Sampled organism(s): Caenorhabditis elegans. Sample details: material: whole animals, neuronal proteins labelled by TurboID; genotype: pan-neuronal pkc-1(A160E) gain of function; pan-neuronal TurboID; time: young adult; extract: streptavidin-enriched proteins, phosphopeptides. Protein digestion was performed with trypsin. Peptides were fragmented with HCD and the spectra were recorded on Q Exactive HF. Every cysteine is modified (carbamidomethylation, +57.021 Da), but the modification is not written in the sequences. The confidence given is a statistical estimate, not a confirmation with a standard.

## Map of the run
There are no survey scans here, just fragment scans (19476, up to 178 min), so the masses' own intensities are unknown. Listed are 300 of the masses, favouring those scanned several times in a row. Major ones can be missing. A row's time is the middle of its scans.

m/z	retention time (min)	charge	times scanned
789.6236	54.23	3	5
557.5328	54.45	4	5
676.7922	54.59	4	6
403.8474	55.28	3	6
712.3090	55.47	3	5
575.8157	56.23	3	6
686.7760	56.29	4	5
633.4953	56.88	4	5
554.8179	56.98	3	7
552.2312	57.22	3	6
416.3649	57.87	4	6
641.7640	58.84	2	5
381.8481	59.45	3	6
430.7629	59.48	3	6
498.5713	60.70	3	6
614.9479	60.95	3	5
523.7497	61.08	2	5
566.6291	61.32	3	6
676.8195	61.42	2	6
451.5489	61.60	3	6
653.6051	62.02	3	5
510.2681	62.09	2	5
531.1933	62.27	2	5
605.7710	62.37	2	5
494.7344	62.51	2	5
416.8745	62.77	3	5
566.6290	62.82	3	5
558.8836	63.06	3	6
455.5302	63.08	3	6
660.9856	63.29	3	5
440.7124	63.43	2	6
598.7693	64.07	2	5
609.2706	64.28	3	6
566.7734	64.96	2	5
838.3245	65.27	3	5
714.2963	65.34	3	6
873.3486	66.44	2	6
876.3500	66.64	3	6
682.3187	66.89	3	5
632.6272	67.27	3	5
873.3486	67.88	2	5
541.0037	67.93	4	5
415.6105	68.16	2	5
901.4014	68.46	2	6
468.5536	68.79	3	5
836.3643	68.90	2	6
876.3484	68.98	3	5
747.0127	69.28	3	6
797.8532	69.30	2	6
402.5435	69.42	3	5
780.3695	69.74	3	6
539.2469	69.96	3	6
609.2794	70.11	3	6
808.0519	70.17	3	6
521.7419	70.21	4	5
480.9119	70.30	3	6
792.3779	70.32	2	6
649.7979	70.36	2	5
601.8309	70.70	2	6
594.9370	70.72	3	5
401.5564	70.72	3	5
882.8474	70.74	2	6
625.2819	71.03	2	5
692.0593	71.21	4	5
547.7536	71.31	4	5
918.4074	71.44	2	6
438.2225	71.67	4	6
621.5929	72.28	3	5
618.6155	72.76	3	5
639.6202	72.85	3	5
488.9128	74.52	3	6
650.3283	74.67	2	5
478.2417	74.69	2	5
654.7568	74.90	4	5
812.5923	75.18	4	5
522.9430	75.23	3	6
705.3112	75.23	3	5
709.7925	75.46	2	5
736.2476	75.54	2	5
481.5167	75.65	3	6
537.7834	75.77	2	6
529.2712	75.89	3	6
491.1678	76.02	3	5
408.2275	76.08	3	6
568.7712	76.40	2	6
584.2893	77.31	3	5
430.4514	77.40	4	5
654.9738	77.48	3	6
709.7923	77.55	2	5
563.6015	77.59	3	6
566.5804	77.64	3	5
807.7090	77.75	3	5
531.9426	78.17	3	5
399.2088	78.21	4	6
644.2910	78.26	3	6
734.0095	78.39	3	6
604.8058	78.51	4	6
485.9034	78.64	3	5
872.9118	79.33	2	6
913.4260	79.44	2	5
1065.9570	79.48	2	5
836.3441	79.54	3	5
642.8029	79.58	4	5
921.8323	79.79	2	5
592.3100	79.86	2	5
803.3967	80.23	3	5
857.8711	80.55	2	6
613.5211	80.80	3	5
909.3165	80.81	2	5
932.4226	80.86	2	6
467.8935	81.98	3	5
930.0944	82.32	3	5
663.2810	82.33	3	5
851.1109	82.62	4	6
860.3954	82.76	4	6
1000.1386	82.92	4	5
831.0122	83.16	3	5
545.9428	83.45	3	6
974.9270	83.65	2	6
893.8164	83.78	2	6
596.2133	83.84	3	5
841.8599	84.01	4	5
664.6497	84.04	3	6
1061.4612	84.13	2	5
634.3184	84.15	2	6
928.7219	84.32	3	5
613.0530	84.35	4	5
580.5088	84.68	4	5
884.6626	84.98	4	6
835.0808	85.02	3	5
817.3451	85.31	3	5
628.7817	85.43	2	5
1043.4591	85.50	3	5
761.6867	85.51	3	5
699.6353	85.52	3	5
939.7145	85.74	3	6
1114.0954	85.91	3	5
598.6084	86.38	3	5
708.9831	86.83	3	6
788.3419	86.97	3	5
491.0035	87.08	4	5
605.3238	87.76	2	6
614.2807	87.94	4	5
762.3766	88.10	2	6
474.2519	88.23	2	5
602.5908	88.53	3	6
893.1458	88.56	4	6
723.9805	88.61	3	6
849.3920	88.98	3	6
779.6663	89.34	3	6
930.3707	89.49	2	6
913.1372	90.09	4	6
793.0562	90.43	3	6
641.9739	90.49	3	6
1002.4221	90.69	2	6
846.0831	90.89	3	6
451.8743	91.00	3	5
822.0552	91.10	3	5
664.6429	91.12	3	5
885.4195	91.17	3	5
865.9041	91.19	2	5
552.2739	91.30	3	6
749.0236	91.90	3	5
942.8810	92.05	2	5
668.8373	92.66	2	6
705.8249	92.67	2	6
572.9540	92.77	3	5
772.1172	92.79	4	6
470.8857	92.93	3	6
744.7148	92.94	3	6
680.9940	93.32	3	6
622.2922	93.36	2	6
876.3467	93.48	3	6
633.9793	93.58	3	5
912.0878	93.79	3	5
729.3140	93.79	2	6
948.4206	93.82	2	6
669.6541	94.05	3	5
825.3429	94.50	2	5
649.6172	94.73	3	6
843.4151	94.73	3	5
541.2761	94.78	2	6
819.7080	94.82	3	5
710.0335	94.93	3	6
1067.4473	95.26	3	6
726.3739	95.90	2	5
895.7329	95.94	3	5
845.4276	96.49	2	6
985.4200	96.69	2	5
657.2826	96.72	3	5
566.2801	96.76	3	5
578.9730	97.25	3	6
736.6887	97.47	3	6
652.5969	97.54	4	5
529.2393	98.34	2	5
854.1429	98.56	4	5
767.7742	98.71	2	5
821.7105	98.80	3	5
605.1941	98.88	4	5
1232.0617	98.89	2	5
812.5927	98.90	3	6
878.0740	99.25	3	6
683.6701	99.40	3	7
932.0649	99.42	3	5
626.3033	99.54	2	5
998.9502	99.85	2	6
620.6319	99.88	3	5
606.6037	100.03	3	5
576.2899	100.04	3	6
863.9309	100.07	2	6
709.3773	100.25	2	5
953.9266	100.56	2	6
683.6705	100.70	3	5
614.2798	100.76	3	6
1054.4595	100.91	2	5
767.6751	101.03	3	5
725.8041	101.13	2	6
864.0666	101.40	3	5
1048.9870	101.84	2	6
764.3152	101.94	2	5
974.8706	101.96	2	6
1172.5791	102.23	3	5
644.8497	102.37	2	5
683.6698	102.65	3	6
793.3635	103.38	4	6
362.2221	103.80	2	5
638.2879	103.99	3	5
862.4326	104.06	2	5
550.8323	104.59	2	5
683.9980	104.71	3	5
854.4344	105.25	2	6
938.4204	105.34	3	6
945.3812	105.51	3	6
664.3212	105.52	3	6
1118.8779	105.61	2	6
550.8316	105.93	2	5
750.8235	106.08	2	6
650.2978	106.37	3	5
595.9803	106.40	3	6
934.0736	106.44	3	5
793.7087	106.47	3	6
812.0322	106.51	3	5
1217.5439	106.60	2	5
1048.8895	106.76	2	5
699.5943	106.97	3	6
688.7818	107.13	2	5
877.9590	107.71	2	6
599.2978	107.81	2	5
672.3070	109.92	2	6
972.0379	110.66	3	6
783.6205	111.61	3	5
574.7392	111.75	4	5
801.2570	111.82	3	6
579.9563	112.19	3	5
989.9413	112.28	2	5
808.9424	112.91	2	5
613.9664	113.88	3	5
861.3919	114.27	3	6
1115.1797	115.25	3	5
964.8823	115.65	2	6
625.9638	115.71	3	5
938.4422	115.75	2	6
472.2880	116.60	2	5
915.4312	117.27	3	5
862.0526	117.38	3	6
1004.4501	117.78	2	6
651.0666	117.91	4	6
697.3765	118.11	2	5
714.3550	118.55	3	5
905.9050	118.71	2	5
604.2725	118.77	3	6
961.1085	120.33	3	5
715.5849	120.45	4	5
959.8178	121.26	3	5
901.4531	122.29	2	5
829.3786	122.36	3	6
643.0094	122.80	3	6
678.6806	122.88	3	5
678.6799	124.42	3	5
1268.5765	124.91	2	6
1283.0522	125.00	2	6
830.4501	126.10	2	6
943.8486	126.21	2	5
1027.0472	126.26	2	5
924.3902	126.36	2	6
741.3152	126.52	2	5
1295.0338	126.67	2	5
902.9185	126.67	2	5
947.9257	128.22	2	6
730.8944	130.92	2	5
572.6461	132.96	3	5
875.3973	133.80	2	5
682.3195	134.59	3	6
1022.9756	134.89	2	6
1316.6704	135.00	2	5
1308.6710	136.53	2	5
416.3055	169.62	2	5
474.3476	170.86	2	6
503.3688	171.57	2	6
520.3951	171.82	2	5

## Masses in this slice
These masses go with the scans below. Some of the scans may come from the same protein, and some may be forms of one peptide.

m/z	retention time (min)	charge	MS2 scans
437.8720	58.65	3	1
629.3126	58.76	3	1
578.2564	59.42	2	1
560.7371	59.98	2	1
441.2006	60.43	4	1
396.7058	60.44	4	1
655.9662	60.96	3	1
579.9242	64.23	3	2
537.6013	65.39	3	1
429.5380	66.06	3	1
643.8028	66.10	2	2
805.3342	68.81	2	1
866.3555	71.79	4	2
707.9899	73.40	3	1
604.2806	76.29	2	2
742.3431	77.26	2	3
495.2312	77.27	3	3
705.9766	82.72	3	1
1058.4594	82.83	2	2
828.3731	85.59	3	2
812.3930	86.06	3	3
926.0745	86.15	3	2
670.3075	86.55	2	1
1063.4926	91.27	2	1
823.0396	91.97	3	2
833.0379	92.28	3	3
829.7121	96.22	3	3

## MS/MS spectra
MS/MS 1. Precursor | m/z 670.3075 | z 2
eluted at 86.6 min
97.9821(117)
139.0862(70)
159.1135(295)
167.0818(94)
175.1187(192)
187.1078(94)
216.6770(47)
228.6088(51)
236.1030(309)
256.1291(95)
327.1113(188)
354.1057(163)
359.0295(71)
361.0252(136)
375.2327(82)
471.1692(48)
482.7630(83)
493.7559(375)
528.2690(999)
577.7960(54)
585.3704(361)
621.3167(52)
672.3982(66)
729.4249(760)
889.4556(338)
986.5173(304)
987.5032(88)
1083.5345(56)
Candidates, best first: {"SVS[Phospho]PCGSPISLR": "very high"}
Assigned peaks: a2+ = 159.1135, y1+ = 175.1187, b2+ = 187.1078, b3-H3PO4+ = 256.1291, b3+ = 354.1057, y3+ = 375.2327, y9++ = 493.7559, y10-H3PO4++ = 528.2690, y11-H3PO4++ = 577.7960, y5+ = 585.3704, precursor-H3PO4++ = 621.3167, y6+ = 672.3982, y7+ = 729.4249, y8+ = 889.4556, y9+ = 986.5173

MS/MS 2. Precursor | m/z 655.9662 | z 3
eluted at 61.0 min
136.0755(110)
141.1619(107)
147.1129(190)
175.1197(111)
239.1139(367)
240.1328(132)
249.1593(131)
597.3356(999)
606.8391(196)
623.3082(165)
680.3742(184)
Candidates, best first: {"HTAS[Phospho]AELAAQKT[Phospho]PPQQK": "high"}
Assigned peaks: y1+ = 147.1129, b2+ = 239.1139, y5+ = 597.3356, precursor-H3PO4+++ = 623.3082, y6-H3PO4+ = 680.3742

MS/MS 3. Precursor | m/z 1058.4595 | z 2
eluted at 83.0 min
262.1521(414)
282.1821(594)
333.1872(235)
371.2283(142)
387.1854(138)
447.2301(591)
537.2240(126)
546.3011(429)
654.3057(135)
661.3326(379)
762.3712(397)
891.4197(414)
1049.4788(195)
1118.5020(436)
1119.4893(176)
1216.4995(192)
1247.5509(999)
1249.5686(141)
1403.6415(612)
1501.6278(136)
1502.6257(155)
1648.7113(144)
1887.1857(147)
Candidates, best first: {"VSLADEGVES[Phospho]GTETDVNASR": "very high"}
Assigned peaks: y2+ = 262.1521, b3-H2O+ = 282.1821, y3+ = 333.1872, b4+ = 371.2283, int SLAD = 387.1854, y4+ = 447.2301, y5+ = 546.3011, b7-H2O+ = 654.3057, y6+ = 661.3326, y7+ = 762.3712, y8+ = 891.4197, y10+ = 1049.4788, y11-H3PO4+ = 1118.5020, y11+ = 1216.4995, y12-H3PO4+ = 1247.5509, y14-H3PO4+ = 1403.6415, y14+ = 1501.6278, y14+ 13C = 1502.6257

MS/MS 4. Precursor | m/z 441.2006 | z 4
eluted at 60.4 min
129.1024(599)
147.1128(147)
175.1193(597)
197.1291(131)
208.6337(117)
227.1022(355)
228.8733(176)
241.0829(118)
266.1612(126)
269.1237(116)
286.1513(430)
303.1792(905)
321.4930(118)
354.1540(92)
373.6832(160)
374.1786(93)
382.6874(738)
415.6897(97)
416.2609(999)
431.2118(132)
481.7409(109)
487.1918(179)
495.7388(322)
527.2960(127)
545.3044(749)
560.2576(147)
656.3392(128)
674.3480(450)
Candidates, best first: {"HKEGS[Phospho]KDPEEELQR": "very high"}
Assigned peaks: y1+ = 175.1193, y3++ = 208.6337, int PE = 227.1022, b2+ = 266.1612, y2-NH3+ = 286.1513, y2+ = 303.1792, b7-H3PO4++ = 382.6874, y3+ = 416.2609, b8-H3PO4++ = 431.2118, b9-H3PO4++ = 495.7388, y4-H2O+ = 527.2960, y4+ = 545.3044, b10-H3PO4++ = 560.2576, y5-H2O+ = 656.3392, y5+ = 674.3480

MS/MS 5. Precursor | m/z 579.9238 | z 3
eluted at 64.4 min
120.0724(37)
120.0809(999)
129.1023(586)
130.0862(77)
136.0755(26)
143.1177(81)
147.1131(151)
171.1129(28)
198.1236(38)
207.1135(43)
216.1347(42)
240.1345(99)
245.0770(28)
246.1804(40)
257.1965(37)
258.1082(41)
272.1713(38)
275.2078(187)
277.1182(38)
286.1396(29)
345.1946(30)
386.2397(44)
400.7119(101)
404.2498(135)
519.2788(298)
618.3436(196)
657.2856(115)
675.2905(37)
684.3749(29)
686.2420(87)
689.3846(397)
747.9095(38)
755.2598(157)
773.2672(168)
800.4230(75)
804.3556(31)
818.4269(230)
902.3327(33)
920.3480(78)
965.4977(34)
Candidates, best first: {"KSS[Phospho]TSDSFEAVDEKK": "very low", "KSSTS[Phospho]DSFEAVDEKK": "very low", "KSST[Phospho]SDSFEAVDEKK": "very low"}
Too few site-determining ions to place the modification firmly.
Assigned peaks for the first candidate: F immonium = 120.0809, y1-H2O+ = 129.1023, y1-NH3+ = 130.0862, int AV-CO = 143.1177, y1+ = 147.1131, int AV = 171.1129, b2-H2O+ = 198.1236, b2+ = 216.1347, int DE = 245.0770, y2-H2O+ = 257.1965, y2+ = 275.2078, int FE = 277.1182, int AVD = 286.1396, y6++ = 345.1946, y3-H2O+ = 386.2397, y7-H2O++ = 400.7119, y3+ = 404.2498, y4+ = 519.2788, y5+ = 618.3436, b7-H3PO4+ = 675.2905, b6+ = 686.2420, y6+ = 689.3846, b7-H2O+ = 755.2598, b7+ = 773.2672, y7-H2O+ = 800.4230, y7+ = 818.4269, b8-H2O+ = 902.3327, b8+ = 920.3480, y8+ = 965.4977

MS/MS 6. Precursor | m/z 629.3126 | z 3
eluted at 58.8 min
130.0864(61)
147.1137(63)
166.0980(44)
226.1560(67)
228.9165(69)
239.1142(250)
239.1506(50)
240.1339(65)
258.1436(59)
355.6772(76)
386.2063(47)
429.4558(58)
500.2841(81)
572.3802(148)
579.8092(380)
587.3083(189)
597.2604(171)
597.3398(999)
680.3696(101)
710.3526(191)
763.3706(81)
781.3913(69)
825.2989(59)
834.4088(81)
Relative to scan 2, this peptide measures about 79.96 Da lighter. The peaks in common include scan 2's b2+, y1+ and y5+.
Candidates, best first: {"HTASAELAAQKT[Phospho]PPQQK": "very high"}
Assigned peaks: y1-NH3+ = 130.0864, y1+ = 147.1137, b2+ = 239.1142, y2-NH3+ = 258.1436, b7++ = 355.6772, y3-NH3+ = 386.2063, y4+ = 500.2841, b6+ = 597.2604, y5+ = 597.3398, y6-H3PO4+ = 680.3696, b7+ = 710.3526, b8-H2O+ = 763.3706, b8+ = 781.3913, b9-H2O+ = 834.4088

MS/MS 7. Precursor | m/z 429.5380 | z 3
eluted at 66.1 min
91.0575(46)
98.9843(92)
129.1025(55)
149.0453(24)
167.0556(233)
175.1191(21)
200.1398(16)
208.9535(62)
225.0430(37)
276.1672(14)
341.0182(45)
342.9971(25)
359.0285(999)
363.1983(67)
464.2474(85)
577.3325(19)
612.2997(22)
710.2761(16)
Candidates, best first: {"AKS[Phospho]DIDLTSTR": "high"}
Assigned peaks: y1+ = 175.1191, b2+ = 200.1398, y2+ = 276.1672, y3+ = 363.1983, y4+ = 464.2474, y5+ = 577.3325, b6-H3PO4+ = 612.2997, b6+ = 710.2761

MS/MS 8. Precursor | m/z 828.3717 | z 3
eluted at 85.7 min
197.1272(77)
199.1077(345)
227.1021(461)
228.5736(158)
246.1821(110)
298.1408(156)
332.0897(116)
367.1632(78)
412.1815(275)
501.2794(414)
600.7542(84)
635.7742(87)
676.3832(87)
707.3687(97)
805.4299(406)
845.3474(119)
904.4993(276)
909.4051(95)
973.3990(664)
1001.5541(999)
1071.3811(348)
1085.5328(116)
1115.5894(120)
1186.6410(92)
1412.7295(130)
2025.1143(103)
Candidates, best first: {"S[Phospho]M[Oxidation]DVEREQPEANPVEETSIVK": "very high"}
Assigned peaks: int PV = 197.1272, int PE-CO = 199.1077, int PE = 227.1021, y2+ = 246.1821, int PEA = 298.1408, b3-H3PO4+ = 332.0897, int PEAN = 412.1815, y9++ = 501.2794, b11-H3PO4++ = 635.7742, y6+ = 676.3832, y7+ = 805.4299, b7-H3PO4+ = 845.3474, y8+ = 904.4993, b8-H3PO4+ = 973.3990, y9+ = 1001.5541, b8+ = 1071.3811, y10+ = 1115.5894, y11+ = 1186.6410, y13+ = 1412.7295

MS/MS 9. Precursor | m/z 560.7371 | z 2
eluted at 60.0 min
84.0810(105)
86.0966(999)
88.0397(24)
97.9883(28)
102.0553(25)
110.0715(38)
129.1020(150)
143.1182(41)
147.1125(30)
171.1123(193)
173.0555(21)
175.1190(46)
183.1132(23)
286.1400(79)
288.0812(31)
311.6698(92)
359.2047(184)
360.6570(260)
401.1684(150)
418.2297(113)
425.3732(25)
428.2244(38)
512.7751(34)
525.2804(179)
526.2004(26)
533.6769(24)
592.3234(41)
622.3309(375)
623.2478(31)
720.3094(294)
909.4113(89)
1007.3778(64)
Candidates, best first: {"IGDDPPS[Phospho]PSR": "very high"}
Assigned peaks: L/I immonium = 86.0966, D immonium = 88.0397, a2+ = 143.1182, b2+ = 171.1123, int GD = 173.0555, y1+ = 175.1190, b3+ = 286.1400, int GDD = 288.0812, y6-H3PO4++ = 311.6698, y3+ = 359.2047, y6++ = 360.6570, b4+ = 401.1684, y4-H3PO4+ = 428.2244, y5-H3PO4+ = 525.2804, y4+ = 526.2004, y6-H3PO4+ = 622.3309, y5+ = 623.2478, y6+ = 720.3094, y9-H3PO4+ = 909.4113, y9+ = 1007.3778

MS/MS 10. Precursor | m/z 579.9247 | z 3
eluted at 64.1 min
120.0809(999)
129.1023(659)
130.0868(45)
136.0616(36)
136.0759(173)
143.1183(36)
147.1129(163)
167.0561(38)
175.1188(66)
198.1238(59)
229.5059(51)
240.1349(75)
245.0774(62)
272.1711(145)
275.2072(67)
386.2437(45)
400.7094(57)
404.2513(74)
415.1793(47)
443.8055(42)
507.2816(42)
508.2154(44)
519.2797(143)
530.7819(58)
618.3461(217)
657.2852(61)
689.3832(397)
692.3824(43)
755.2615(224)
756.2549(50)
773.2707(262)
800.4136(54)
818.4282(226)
Candidates, best first: {"KS[Phospho]STSDSFEAVDEKK": "low", "KSS[Phospho]TSDSFEAVDEKK": "very low", "KSSTS[Phospho]DSFEAVDEKK": "very low", "KSST[Phospho]SDSFEAVDEKK": "very low"}
Too few site-determining ions to place the modification firmly.
Assigned peaks for the first candidate: F immonium = 120.0809, y1-H2O+ = 129.1023, y1-NH3+ = 130.0868, y1+ = 147.1129, b2-H3PO4+ = 198.1238, int DE = 245.0774, y2+ = 275.2072, y3-H2O+ = 386.2437, y7-H2O++ = 400.7094, y3+ = 404.2513, int EAVD = 415.1793, y4+ = 519.2797, y5+ = 618.3461, y6+ = 689.3832, b7-H2O+ = 755.2615, b7+ = 773.2707, y7-H2O+ = 800.4136, y7+ = 818.4282

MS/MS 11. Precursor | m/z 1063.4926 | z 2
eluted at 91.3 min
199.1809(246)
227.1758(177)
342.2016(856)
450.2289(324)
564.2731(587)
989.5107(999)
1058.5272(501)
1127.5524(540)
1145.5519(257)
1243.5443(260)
Candidates, best first: {"LIDLENNASS[Phospho]PNTLNSSTR": "high"}
Assigned peaks: a2+ = 199.1809, b2+ = 227.1758, b3+ = 342.2016, y4+ = 450.2289, y5+ = 564.2731, y9+ = 989.5107, y10-H3PO4+ = 1058.5272, y11-H3PO4+ = 1145.5519, y11+ = 1243.5443

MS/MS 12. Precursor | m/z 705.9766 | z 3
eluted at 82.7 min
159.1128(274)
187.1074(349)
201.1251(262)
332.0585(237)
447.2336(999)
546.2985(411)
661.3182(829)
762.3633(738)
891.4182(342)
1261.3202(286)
Same neutral mass as scan 3, in a different charge state and at about the same time. Recurring here: scan 3's y4+, y5+, y6+, y7+ and y8+.
Candidates, best first: {"VSLADEGVES[Phospho]GTETDVNASR": "moderate", "VSLADEGVESGT[Phospho]ETDVNASR": "very low"}
Too few site-determining ions to place the modification firmly.
Assigned peaks for the first candidate: a2+ = 159.1128, b2+ = 187.1074, int SL = 201.1251, y4+ = 447.2336, y5+ = 546.2985, y6+ = 661.3182, y7+ = 762.3633, y8+ = 891.4182

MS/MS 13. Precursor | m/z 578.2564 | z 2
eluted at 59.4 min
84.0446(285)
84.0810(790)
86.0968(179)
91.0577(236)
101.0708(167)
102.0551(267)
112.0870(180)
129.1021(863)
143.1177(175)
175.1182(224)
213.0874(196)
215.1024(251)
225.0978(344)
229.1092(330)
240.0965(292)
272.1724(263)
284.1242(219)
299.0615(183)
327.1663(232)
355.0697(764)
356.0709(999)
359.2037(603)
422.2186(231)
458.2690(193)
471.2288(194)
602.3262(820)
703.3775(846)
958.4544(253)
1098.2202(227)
Candidates, best first: {"VDS[Phospho]ATGSVSPR": "very high"}
Assigned peaks: R-NH3 immonium = 112.0870, y1+ = 175.1182, b2+ = 215.1024, y2+ = 272.1724, b3-H3PO4+ = 284.1242, y3+ = 359.2037, y9-H3PO4++ = 422.2186, y4+ = 458.2690, y6+ = 602.3262, y7+ = 703.3775, y10-H3PO4+ = 958.4544

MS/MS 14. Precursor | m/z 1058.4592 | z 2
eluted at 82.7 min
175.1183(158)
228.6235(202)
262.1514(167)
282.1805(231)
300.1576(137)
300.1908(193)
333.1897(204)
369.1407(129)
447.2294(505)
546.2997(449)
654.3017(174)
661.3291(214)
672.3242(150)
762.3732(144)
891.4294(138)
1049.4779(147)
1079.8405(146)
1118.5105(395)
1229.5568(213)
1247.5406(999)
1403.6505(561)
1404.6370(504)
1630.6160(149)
The same precursor as scan 3 and at about the same time. The peaks in common include scan 3's y2+, y3+, y4+, y5+, y6+, y7+, y8+ and y10+.
Candidates, best first: {"VSLADEGVES[Phospho]GTETDVNASR": "high"}
Assigned peaks: y1+ = 175.1183, y2+ = 262.1514, b3-H2O+ = 282.1805, int LAD = 300.1576, b3+ = 300.1908, y3+ = 333.1897, y4+ = 447.2294, y5+ = 546.2997, b7-H2O+ = 654.3017, y6+ = 661.3291, b7+ = 672.3242, y7+ = 762.3732, y8+ = 891.4294, y10+ = 1049.4779, y11-H3PO4+ = 1118.5105, y12-H3PO4+ = 1247.5406, y14-H3PO4+ = 1403.6505

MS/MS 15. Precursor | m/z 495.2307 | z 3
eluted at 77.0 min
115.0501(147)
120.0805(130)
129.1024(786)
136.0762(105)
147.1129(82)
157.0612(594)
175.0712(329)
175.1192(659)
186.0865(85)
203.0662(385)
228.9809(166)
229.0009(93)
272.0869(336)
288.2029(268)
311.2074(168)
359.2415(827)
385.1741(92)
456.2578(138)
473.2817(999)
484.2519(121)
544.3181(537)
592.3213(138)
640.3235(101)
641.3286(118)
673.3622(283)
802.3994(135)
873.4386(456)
Candidates, best first: {"SDS[Phospho]LKAEEANALR": "very high"}
Assigned peaks: a2+ = 175.0712, y1+ = 175.1192, int AN = 186.0865, b2+ = 203.0662, b3-H3PO4+ = 272.0869, y2+ = 288.2029, y3+ = 359.2415, b4-H3PO4+ = 385.1741, y4-NH3+ = 456.2578, y4+ = 473.2817, y5+ = 544.3181, y11-H3PO4++ = 592.3213, y6+ = 673.3622, y7+ = 802.3994, y8+ = 873.4386

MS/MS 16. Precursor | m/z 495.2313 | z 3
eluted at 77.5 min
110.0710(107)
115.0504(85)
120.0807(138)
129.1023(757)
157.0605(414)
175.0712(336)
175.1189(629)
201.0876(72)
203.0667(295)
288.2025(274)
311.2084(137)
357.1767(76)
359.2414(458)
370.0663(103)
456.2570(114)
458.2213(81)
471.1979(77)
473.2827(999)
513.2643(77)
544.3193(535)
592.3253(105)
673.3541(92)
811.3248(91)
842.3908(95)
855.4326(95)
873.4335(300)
The same precursor as scan 15. Shared peaks include scan 15's b2+, y1+, y2+, y3+, y4+, y5+, y6+ and y8+.
Candidates, best first: {"SDS[Phospho]LKAEEANALR": "very high"}
Assigned peaks: a2+ = 175.0712, y1+ = 175.1189, int AE = 201.0876, b2+ = 203.0667, y2+ = 288.2025, b7-H3PO4++ = 357.1767, y3+ = 359.2414, b3+ = 370.0663, y4-NH3+ = 456.2570, int KAEE = 458.2213, y4+ = 473.2827, b5-H3PO4+ = 513.2643, y5+ = 544.3193, y11-H3PO4++ = 592.3253, y6+ = 673.3541, b7+ = 811.3248, b8-H3PO4+ = 842.3908, y8-H2O+ = 855.4326, y8+ = 873.4335

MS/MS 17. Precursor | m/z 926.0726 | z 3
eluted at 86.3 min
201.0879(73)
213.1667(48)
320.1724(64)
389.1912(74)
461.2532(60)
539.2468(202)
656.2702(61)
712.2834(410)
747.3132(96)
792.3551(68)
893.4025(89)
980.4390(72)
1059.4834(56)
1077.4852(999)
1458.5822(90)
Candidates, best first: {"RYS[Phospho]PQPSTSSSAELQPSTSDEWAGK": "high"}
Assigned peaks: int AE = 201.0879, b2+ = 320.1724, b3-H3PO4+ = 389.1912, y4+ = 461.2532, y10++ = 539.2468, b12-H2O++ = 656.2702, b5+ = 712.2834, y7+ = 792.3551, y8+ = 893.4025, y9+ = 980.4390, y10-H2O+ = 1059.4834, y10+ = 1077.4852, b13+ = 1458.5822

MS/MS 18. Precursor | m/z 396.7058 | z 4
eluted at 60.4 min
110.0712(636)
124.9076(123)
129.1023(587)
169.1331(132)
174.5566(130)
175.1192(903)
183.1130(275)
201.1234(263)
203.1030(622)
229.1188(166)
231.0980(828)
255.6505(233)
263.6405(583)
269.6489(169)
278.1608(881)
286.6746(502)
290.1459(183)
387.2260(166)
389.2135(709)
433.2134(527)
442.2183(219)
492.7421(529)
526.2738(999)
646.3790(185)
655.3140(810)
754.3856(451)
Candidates, best first: {"KKDEVTEVEHVDR": "very high"}
Assigned peaks: H immonium = 110.0712, b2++ = 129.1023, y1+ = 175.1192, int VT-H2O = 183.1130, int VT = 201.1234, int TE-CO = 203.1030, int EV = 229.1188, int TE = 231.0980, y4++ = 263.6405, y2+ = 290.1459, y3+ = 389.2135, y7-H2O++ = 433.2134, y7++ = 442.2183, y8++ = 492.7421, y4+ = 526.2738, y5+ = 655.3140, y6+ = 754.3856

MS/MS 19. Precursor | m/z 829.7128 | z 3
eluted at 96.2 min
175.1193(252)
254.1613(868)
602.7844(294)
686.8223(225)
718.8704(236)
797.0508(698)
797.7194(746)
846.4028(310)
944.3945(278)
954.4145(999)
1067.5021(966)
Candidates, best first: {"RPPS[Phospho]EEPAPLEHLTQEEYER": "high"}
Assigned peaks: y1+ = 175.1193, b2+ = 254.1613, y9++ = 602.7844, precursor-H3PO4+++ = 797.0508, b8+ = 944.3945, y7+ = 954.4145, y8+ = 1067.5021

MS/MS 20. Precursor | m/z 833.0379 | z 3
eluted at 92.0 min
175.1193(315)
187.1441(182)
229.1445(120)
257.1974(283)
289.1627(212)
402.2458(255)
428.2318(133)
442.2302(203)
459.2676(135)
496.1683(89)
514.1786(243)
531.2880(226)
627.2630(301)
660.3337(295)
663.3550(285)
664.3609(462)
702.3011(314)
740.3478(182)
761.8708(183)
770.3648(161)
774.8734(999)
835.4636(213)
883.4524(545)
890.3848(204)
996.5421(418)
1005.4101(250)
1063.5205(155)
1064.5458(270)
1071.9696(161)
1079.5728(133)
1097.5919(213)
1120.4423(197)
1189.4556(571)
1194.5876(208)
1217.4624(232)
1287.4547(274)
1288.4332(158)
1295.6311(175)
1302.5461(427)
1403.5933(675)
Candidates, best first: {"KKPADDDIITLS[Phospho]DDDDEELNR": "very high"}
Assigned peaks: y1+ = 175.1193, b2+ = 257.1974, y2+ = 289.1627, y3+ = 402.2458, b8++ = 442.2302, int PADDD = 514.1786, y4+ = 531.2880, int PADDDI = 627.2630, y5+ = 660.3337, y12-H3PO4++ = 702.3011, b7+ = 770.3648, b8+ = 883.4524, y7+ = 890.3848, b9+ = 996.5421, y8+ = 1005.4101, y19-H3PO4++ = 1071.9696, b10-H2O+ = 1079.5728, b10+ = 1097.5919, y9+ = 1120.4423, y10-H3PO4+ = 1189.4556, y11-H3PO4+ = 1302.5461, y12-H3PO4+ = 1403.5933

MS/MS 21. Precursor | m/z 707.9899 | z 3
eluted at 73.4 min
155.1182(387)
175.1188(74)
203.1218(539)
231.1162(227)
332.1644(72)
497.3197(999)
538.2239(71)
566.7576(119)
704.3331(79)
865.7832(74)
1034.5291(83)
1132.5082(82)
Candidates, best first: {"VMTATIDEEPNEGGT[Phospho]PPKR": "high"}
Assigned peaks: y1+ = 175.1188, a2+ = 203.1218, b2+ = 231.1162, b3+ = 332.1644, y4+ = 497.3197, y10++ = 566.7576, y13-H3PO4++ = 704.3331, y10-H3PO4+ = 1034.5291, y10+ = 1132.5082

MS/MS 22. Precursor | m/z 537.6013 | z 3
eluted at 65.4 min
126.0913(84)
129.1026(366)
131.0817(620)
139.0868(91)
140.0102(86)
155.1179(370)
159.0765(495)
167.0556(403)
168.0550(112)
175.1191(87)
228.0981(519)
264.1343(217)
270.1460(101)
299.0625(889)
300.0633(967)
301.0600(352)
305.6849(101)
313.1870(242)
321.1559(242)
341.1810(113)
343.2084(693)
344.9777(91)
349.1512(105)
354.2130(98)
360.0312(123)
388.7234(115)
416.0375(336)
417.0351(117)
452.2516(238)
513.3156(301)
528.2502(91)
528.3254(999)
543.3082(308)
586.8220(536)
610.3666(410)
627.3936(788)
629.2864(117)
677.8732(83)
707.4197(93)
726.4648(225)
Candidates, best first: {"SAS[Phospho]LSGSSQVVGKPAR": "high", "S[Phospho]ASLSGSSQVVGKPAR": "very low"}
Too few site-determining ions to place the modification firmly.
Assigned peaks for the first candidate: a2+ = 131.0817, b2+ = 159.0765, y1+ = 175.1191, b3-H3PO4+ = 228.0981, y6-NH3++ = 305.6849, b4-H3PO4+ = 341.1810, y3+ = 343.2084, int GKPA = 354.2130, y5+ = 528.3254, y11++ = 543.3082, y12++ = 586.8220, y6-NH3+ = 610.3666, y6+ = 627.3936, y14-H3PO4++ = 677.8732, y7+ = 726.4648

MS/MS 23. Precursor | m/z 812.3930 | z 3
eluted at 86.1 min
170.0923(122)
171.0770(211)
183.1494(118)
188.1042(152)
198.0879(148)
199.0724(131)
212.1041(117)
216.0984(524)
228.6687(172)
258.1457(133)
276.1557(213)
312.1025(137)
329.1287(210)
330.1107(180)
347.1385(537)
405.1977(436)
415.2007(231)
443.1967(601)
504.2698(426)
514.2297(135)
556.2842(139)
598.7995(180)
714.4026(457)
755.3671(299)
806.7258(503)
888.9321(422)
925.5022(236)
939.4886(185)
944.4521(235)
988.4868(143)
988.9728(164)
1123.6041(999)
Candidates, best first: {"QSMLAQGTGRTT[Phospho]PTPNPIVEEK": "moderate", "QSMLAQGTGRT[Phospho]TPTPNPIVEEK": "very low", "QSMLAQGT[Phospho]GRTTPTPNPIVEEK": "very low"}
Too few site-determining ions to place the modification firmly.
Assigned peaks for the first candidate: a2+ = 188.1042, b2-H2O+ = 198.0879, b2-NH3+ = 199.0724, int PN = 212.1041, b2+ = 216.0984, y2-H2O+ = 258.1457, y2+ = 276.1557, b3-H2O+ = 329.1287, b3-NH3+ = 330.1107, b3+ = 347.1385, y3+ = 405.1977, b4-NH3+ = 443.1967, y4+ = 504.2698, b5-NH3+ = 514.2297, y6+ = 714.4026, precursor-NH3+++ = 806.7258, y16++ = 888.9321, y8+ = 925.5022, y18-H3PO4++ = 939.4886, y17-NH3++ = 944.4521, y18++ = 988.4868, y10+ = 1123.6041

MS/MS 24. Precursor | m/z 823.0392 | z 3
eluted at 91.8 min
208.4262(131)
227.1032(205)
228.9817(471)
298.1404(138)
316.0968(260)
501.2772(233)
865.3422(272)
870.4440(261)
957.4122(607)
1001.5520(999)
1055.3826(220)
Against scan 8, the neutral mass is about 16.00 Da lighter. The peaks in common include that scan's y9+ and y9++. Moved by the same mass: scan 8's b8+ to 1055.3826.
Candidates, best first: {"S[Phospho]MDVEREQPEANPVEETSIVK": "low"}
Assigned peaks: int PE = 227.1032, int PEA = 298.1404, b3-H3PO4+ = 316.0968, y9++ = 501.2772, b8-H3PO4+ = 957.4122, y9+ = 1001.5520, b8+ = 1055.3826

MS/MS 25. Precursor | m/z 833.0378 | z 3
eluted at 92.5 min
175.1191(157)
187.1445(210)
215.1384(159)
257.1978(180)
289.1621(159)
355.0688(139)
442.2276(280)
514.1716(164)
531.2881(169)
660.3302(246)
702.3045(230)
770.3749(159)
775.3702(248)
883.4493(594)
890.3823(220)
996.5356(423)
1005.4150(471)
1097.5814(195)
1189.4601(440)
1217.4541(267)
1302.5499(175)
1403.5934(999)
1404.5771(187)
Same precursor as scan 20. Shared peaks include that scan's b9+, b10+, y1+, y2+, y4+, y5+, y7+ and y8+.
Candidates, best first: {"KKPADDDIITLS[Phospho]DDDDEELNR": "very high"}
Assigned peaks: y1+ = 175.1191, int IT-CO = 187.1445, int IT = 215.1384, b2+ = 257.1978, y2+ = 289.1621, b8++ = 442.2276, y4+ = 531.2881, y5+ = 660.3302, y12-H3PO4++ = 702.3045, b7+ = 770.3749, y6+ = 775.3702, b8+ = 883.4493, y7+ = 890.3823, b9+ = 996.5356, y8+ = 1005.4150, b10+ = 1097.5814, y10-H3PO4+ = 1189.4601, y11-H3PO4+ = 1302.5499, y12-H3PO4+ = 1403.5934

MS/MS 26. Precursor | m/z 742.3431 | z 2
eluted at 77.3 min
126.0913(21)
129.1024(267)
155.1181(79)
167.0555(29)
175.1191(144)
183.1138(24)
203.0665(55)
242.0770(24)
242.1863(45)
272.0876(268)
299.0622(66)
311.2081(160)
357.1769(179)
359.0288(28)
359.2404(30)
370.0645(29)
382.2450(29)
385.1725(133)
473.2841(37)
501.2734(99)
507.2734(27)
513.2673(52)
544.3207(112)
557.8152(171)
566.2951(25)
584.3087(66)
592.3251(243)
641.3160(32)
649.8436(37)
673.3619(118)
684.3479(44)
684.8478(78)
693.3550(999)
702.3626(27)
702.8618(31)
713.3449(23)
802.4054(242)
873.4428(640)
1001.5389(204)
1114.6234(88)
Same neutral mass as scan 16, in a different charge state and at about the same time. The peaks in common include that scan's b2+, b3+, y1+, y3+, y4+, y5+, y6+ and y8+.
Candidates, best first: {"SDS[Phospho]LKAEEANALR": "very high"}
Assigned peaks: y1+ = 175.1191, b2+ = 203.0665, int LK = 242.1863, b3-H3PO4+ = 272.0876, b7-H3PO4++ = 357.1769, y3+ = 359.2404, b3+ = 370.0645, b4-H3PO4+ = 385.1725, y4+ = 473.2841, y9++ = 501.2734, b5-H3PO4+ = 513.2673, y5+ = 544.3207, y10++ = 557.8152, b6-H3PO4+ = 584.3087, y11-H3PO4++ = 592.3251, y11++ = 641.3160, y12-H3PO4++ = 649.8436, y6+ = 673.3619, precursor-H3PO4++ = 693.3550, b7-H3PO4+ = 713.3449, y7+ = 802.4054, y8+ = 873.4428, y9+ = 1001.5389, y10+ = 1114.6234

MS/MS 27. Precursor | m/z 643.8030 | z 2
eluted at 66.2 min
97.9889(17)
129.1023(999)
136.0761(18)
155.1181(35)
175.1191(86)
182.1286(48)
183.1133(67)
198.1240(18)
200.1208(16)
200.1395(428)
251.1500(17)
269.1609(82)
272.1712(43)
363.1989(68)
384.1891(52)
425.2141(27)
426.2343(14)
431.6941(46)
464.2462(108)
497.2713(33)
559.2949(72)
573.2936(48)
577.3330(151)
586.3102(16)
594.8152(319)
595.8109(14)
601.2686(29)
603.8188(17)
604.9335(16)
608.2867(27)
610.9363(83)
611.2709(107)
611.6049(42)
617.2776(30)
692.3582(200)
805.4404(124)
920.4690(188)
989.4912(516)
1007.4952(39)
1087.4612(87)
The same neutral mass as scan 7, at another charge and at about the same time. Shared peaks include scan 7's b2+, y1+, y3+, y4+ and y5+.
Candidates, best first: {"AKS[Phospho]DIDLTSTR": "very high"}
Assigned peaks: y1+ = 175.1191, b2-H2O+ = 182.1286, b2-NH3+ = 183.1133, b2+ = 200.1395, b3-H3PO4+ = 269.1609, y3+ = 363.1989, b4-H3PO4+ = 384.1891, y4+ = 464.2462, b5-H3PO4+ = 497.2713, y10-H3PO4++ = 559.2949, y5+ = 577.3330, precursor-H3PO4++ = 594.8152, y10++ = 608.2867, y6+ = 692.3582, y7+ = 805.4404, y8+ = 920.4690, y9-H3PO4+ = 989.4912, y9+ = 1087.4612

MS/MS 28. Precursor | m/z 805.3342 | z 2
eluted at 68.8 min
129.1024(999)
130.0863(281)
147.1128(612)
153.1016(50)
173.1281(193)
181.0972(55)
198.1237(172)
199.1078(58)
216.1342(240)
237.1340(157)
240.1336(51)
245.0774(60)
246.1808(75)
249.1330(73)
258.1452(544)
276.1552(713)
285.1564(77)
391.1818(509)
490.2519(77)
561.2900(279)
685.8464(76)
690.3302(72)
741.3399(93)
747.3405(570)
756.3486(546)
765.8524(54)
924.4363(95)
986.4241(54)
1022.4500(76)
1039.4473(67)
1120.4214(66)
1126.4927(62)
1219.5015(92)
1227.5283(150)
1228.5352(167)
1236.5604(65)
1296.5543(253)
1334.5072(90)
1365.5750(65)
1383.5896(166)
Candidates, best first: {"KSS[Phospho]TSDSFEAVDEK": "high"}
Assigned peaks: y1-H2O+ = 129.1024, y1-NH3+ = 130.0863, y1+ = 147.1128, b2-H2O+ = 198.1237, b2-NH3+ = 199.1078, b2+ = 216.1342, int DE = 245.0774, y2-H2O+ = 258.1452, y2+ = 276.1552, b3-H3PO4+ = 285.1564, y3+ = 391.1818, y4+ = 490.2519, y5+ = 561.2900, y6+ = 690.3302, precursor-H3PO4++ = 756.3486, y8+ = 924.4363, b10-H3PO4+ = 1022.4500, y9+ = 1039.4473, b10+ = 1120.4214, y10+ = 1126.4927, b11+ = 1219.5015, y11+ = 1227.5283, y11+ 13C = 1228.5352, y12-H3PO4+ = 1296.5543, b12+ = 1334.5072, b13-H3PO4+ = 1365.5750, y13-H3PO4+ = 1383.5896

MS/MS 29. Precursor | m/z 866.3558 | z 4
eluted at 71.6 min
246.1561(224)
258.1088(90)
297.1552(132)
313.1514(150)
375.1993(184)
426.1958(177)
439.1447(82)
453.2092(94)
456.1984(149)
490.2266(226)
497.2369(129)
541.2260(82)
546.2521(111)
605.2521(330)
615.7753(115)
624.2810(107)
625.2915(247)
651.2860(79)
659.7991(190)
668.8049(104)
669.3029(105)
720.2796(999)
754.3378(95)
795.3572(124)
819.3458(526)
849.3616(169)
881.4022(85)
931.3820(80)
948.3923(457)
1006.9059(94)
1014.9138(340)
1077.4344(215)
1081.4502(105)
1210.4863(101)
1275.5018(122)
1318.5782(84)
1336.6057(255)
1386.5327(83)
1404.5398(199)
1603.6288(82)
Candidates, best first: {"FGHNPQNAPQSSAPAGAEAQES[Phospho]EEEVDDDEAR": "high"}
Assigned peaks: y2+ = 246.1561, int QE = 258.1088, int APQ = 297.1552, int PQS = 313.1514, y3+ = 375.1993, int PAGAE = 426.1958, b4+ = 456.1984, y4+ = 490.2266, int PAGAEA = 497.2369, b10++ = 546.2521, y5+ = 605.2521, b12-H2O++ = 624.2810, b13-H2O++ = 659.7991, b13++ = 668.8049, b13++ 13C = 669.3029, y6+ = 720.2796, b7+ = 795.3572, y7+ = 819.3458, b8-NH3+ = 849.3616, b18++ = 881.4022, y8+ = 948.3923, y19-H3PO4++ = 1014.9138, y9+ = 1077.4344, y11-H3PO4+ = 1275.5018, b13+ = 1336.6057, y12-H3PO4+ = 1404.5398, y14-H3PO4+ = 1603.6288

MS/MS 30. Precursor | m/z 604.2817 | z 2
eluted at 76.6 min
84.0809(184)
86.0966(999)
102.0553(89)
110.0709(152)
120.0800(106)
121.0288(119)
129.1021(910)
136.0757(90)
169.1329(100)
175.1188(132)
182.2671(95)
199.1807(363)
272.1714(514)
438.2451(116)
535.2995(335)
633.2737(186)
Candidates, best first: {"TNEKCATMPR": "moderate"}
Assigned peaks: K-NH3 immonium = 84.0809, E immonium = 102.0553, y1+ = 175.1188, y2+ = 272.1714, b5+ = 633.2737

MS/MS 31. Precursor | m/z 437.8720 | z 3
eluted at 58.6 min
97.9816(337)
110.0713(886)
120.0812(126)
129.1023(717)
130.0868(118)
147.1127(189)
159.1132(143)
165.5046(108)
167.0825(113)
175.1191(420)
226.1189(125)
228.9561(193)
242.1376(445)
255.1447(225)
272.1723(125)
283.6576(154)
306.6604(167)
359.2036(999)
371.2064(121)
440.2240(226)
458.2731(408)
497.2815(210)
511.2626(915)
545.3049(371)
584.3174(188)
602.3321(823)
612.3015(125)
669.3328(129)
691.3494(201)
Against scan 13, this peptide measures about 156.10 Da heavier. Shared peaks include that scan's y1+, y2+, y3+, y4+ and y6+. Shifted by that mass: that scan's b2+ to 371.2064 (b3+ here).
Candidates, best first: {"RVDS[Phospho]ATGSVSPR": "very high"}
Assigned peaks: y1+ = 175.1191, y2-NH3+ = 255.1447, y2+ = 272.1723, b6-H3PO4++ = 306.6604, y3+ = 359.2036, b3+ = 371.2064, b4-H3PO4+ = 440.2240, y4+ = 458.2731, b5-H3PO4+ = 511.2626, y5+ = 545.3049, y6-H2O+ = 584.3174, y6+ = 602.3321, b7-H3PO4+ = 669.3328

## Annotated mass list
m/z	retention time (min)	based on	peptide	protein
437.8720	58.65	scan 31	RVDS[Phospho]ATGSVSPR	pnk-1
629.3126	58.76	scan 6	HTASAELAAQKT[Phospho]PPQQK	gei-17
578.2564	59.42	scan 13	VDS[Phospho]ATGSVSPR	pnk-1
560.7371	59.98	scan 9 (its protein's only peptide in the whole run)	IGDDPPS[Phospho]PSR	Activating signal cointegrator 1 complex subunit 3 (Q9XWI1) (rests on one peptide)
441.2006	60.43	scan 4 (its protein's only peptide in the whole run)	HKEGS[Phospho]KDPEEELQR	smc-4 (rests on one peptide)
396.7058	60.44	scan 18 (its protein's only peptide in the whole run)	KKDEVTEVEHVDR	rsu-1 (rests on one peptide)
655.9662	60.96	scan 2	HTAS[Phospho]AELAAQKT[Phospho]PPQQK	gei-17
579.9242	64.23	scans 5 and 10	KS[Phospho]STSDSFEAVDEKK (site uncertain)	Uncharacterized protein (Q21821)
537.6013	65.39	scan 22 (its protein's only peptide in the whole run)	SAS[Phospho]LSGSSQVVGKPAR (site uncertain)	dcap-2 (rests on one peptide)
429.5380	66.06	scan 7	AKS[Phospho]DIDLTSTR	mpz-1
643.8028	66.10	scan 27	AKS[Phospho]DIDLTSTR	mpz-1
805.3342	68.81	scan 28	KSS[Phospho]TSDSFEAVDEK	Uncharacterized protein (Q21821)
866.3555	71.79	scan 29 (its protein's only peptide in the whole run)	FGHNPQNAPQSSAPAGAEAQES[Phospho]EEEVDDDEAR	ppfr-4 (rests on one peptide)
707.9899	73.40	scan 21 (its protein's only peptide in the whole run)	VMTATIDEEPNEGGT[Phospho]PPKR	cyk-4 (rests on one peptide)
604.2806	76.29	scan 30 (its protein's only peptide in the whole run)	TNEKCATMPR (uncertain)	C33D3.5, if the peptide is right (rests on one peptide)
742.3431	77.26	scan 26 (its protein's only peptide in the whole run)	SDS[Phospho]LKAEEANALR	PH domain-containing protein (Q20329) (rests on one peptide)
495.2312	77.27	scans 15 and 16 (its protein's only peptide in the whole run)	SDS[Phospho]LKAEEANALR	PH domain-containing protein (Q20329) (rests on one peptide)
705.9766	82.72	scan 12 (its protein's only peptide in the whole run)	VSLADEGVES[Phospho]GTETDVNASR (site uncertain)	bicd-1 (rests on one peptide)
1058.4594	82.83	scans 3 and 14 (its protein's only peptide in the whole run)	VSLADEGVES[Phospho]GTETDVNASR	bicd-1 (rests on one peptide)
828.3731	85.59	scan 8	S[Phospho]M[Oxidation]DVEREQPEANPVEETSIVK	mpz-1
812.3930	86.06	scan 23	QSMLAQGTGRTT[Phospho]PTPNPIVEEK (site uncertain)	C16C2.4
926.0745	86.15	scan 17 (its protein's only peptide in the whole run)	RYS[Phospho]PQPSTSSSAELQPSTSDEWAGK	hpl-1 (rests on one peptide)
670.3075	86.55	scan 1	SVS[Phospho]PCGSPISLR	mpz-1
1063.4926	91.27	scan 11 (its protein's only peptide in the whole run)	LIDLENNASS[Phospho]PNTLNSSTR	puf-11 (rests on one peptide)
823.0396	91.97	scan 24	S[Phospho]MDVEREQPEANPVEETSIVK (uncertain)	mpz-1, if the peptide is right
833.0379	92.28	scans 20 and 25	KKPADDDIITLS[Phospho]DDDDEELNR	gei-17
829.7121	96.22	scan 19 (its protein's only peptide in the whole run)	RPPS[Phospho]EEPAPLEHLTQEEYER	suds-3 (rests on one peptide)

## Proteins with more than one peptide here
- Scans 1, 7, 8 and 27: 3 peptides of PDZ domain-containing protein (mpz-1, G5ECZ8). These scans cover residues 801-811, 1024-1035 and 1667-1687 of its 2422 residues. Scan 24 may belong here too.
- Scans 2, 6, 20 and 25: 2 peptides of E3 SUMO-protein ligase gei-17 (gei-17, Q94361). These scans cover residues 538-558 and 573-589 of its 780 residues.
- Scans 5, 10 and 28: 2 peptides of Uncharacterized protein (CELE_R07E5.7, Q21821). These scans cover residues 20-34 of its 191 residues.
- Scans 13 and 31: 2 peptides of pantothenate kinase (pnk-1, H2KYP7). These scans cover residues 58-69 of its 449 residues.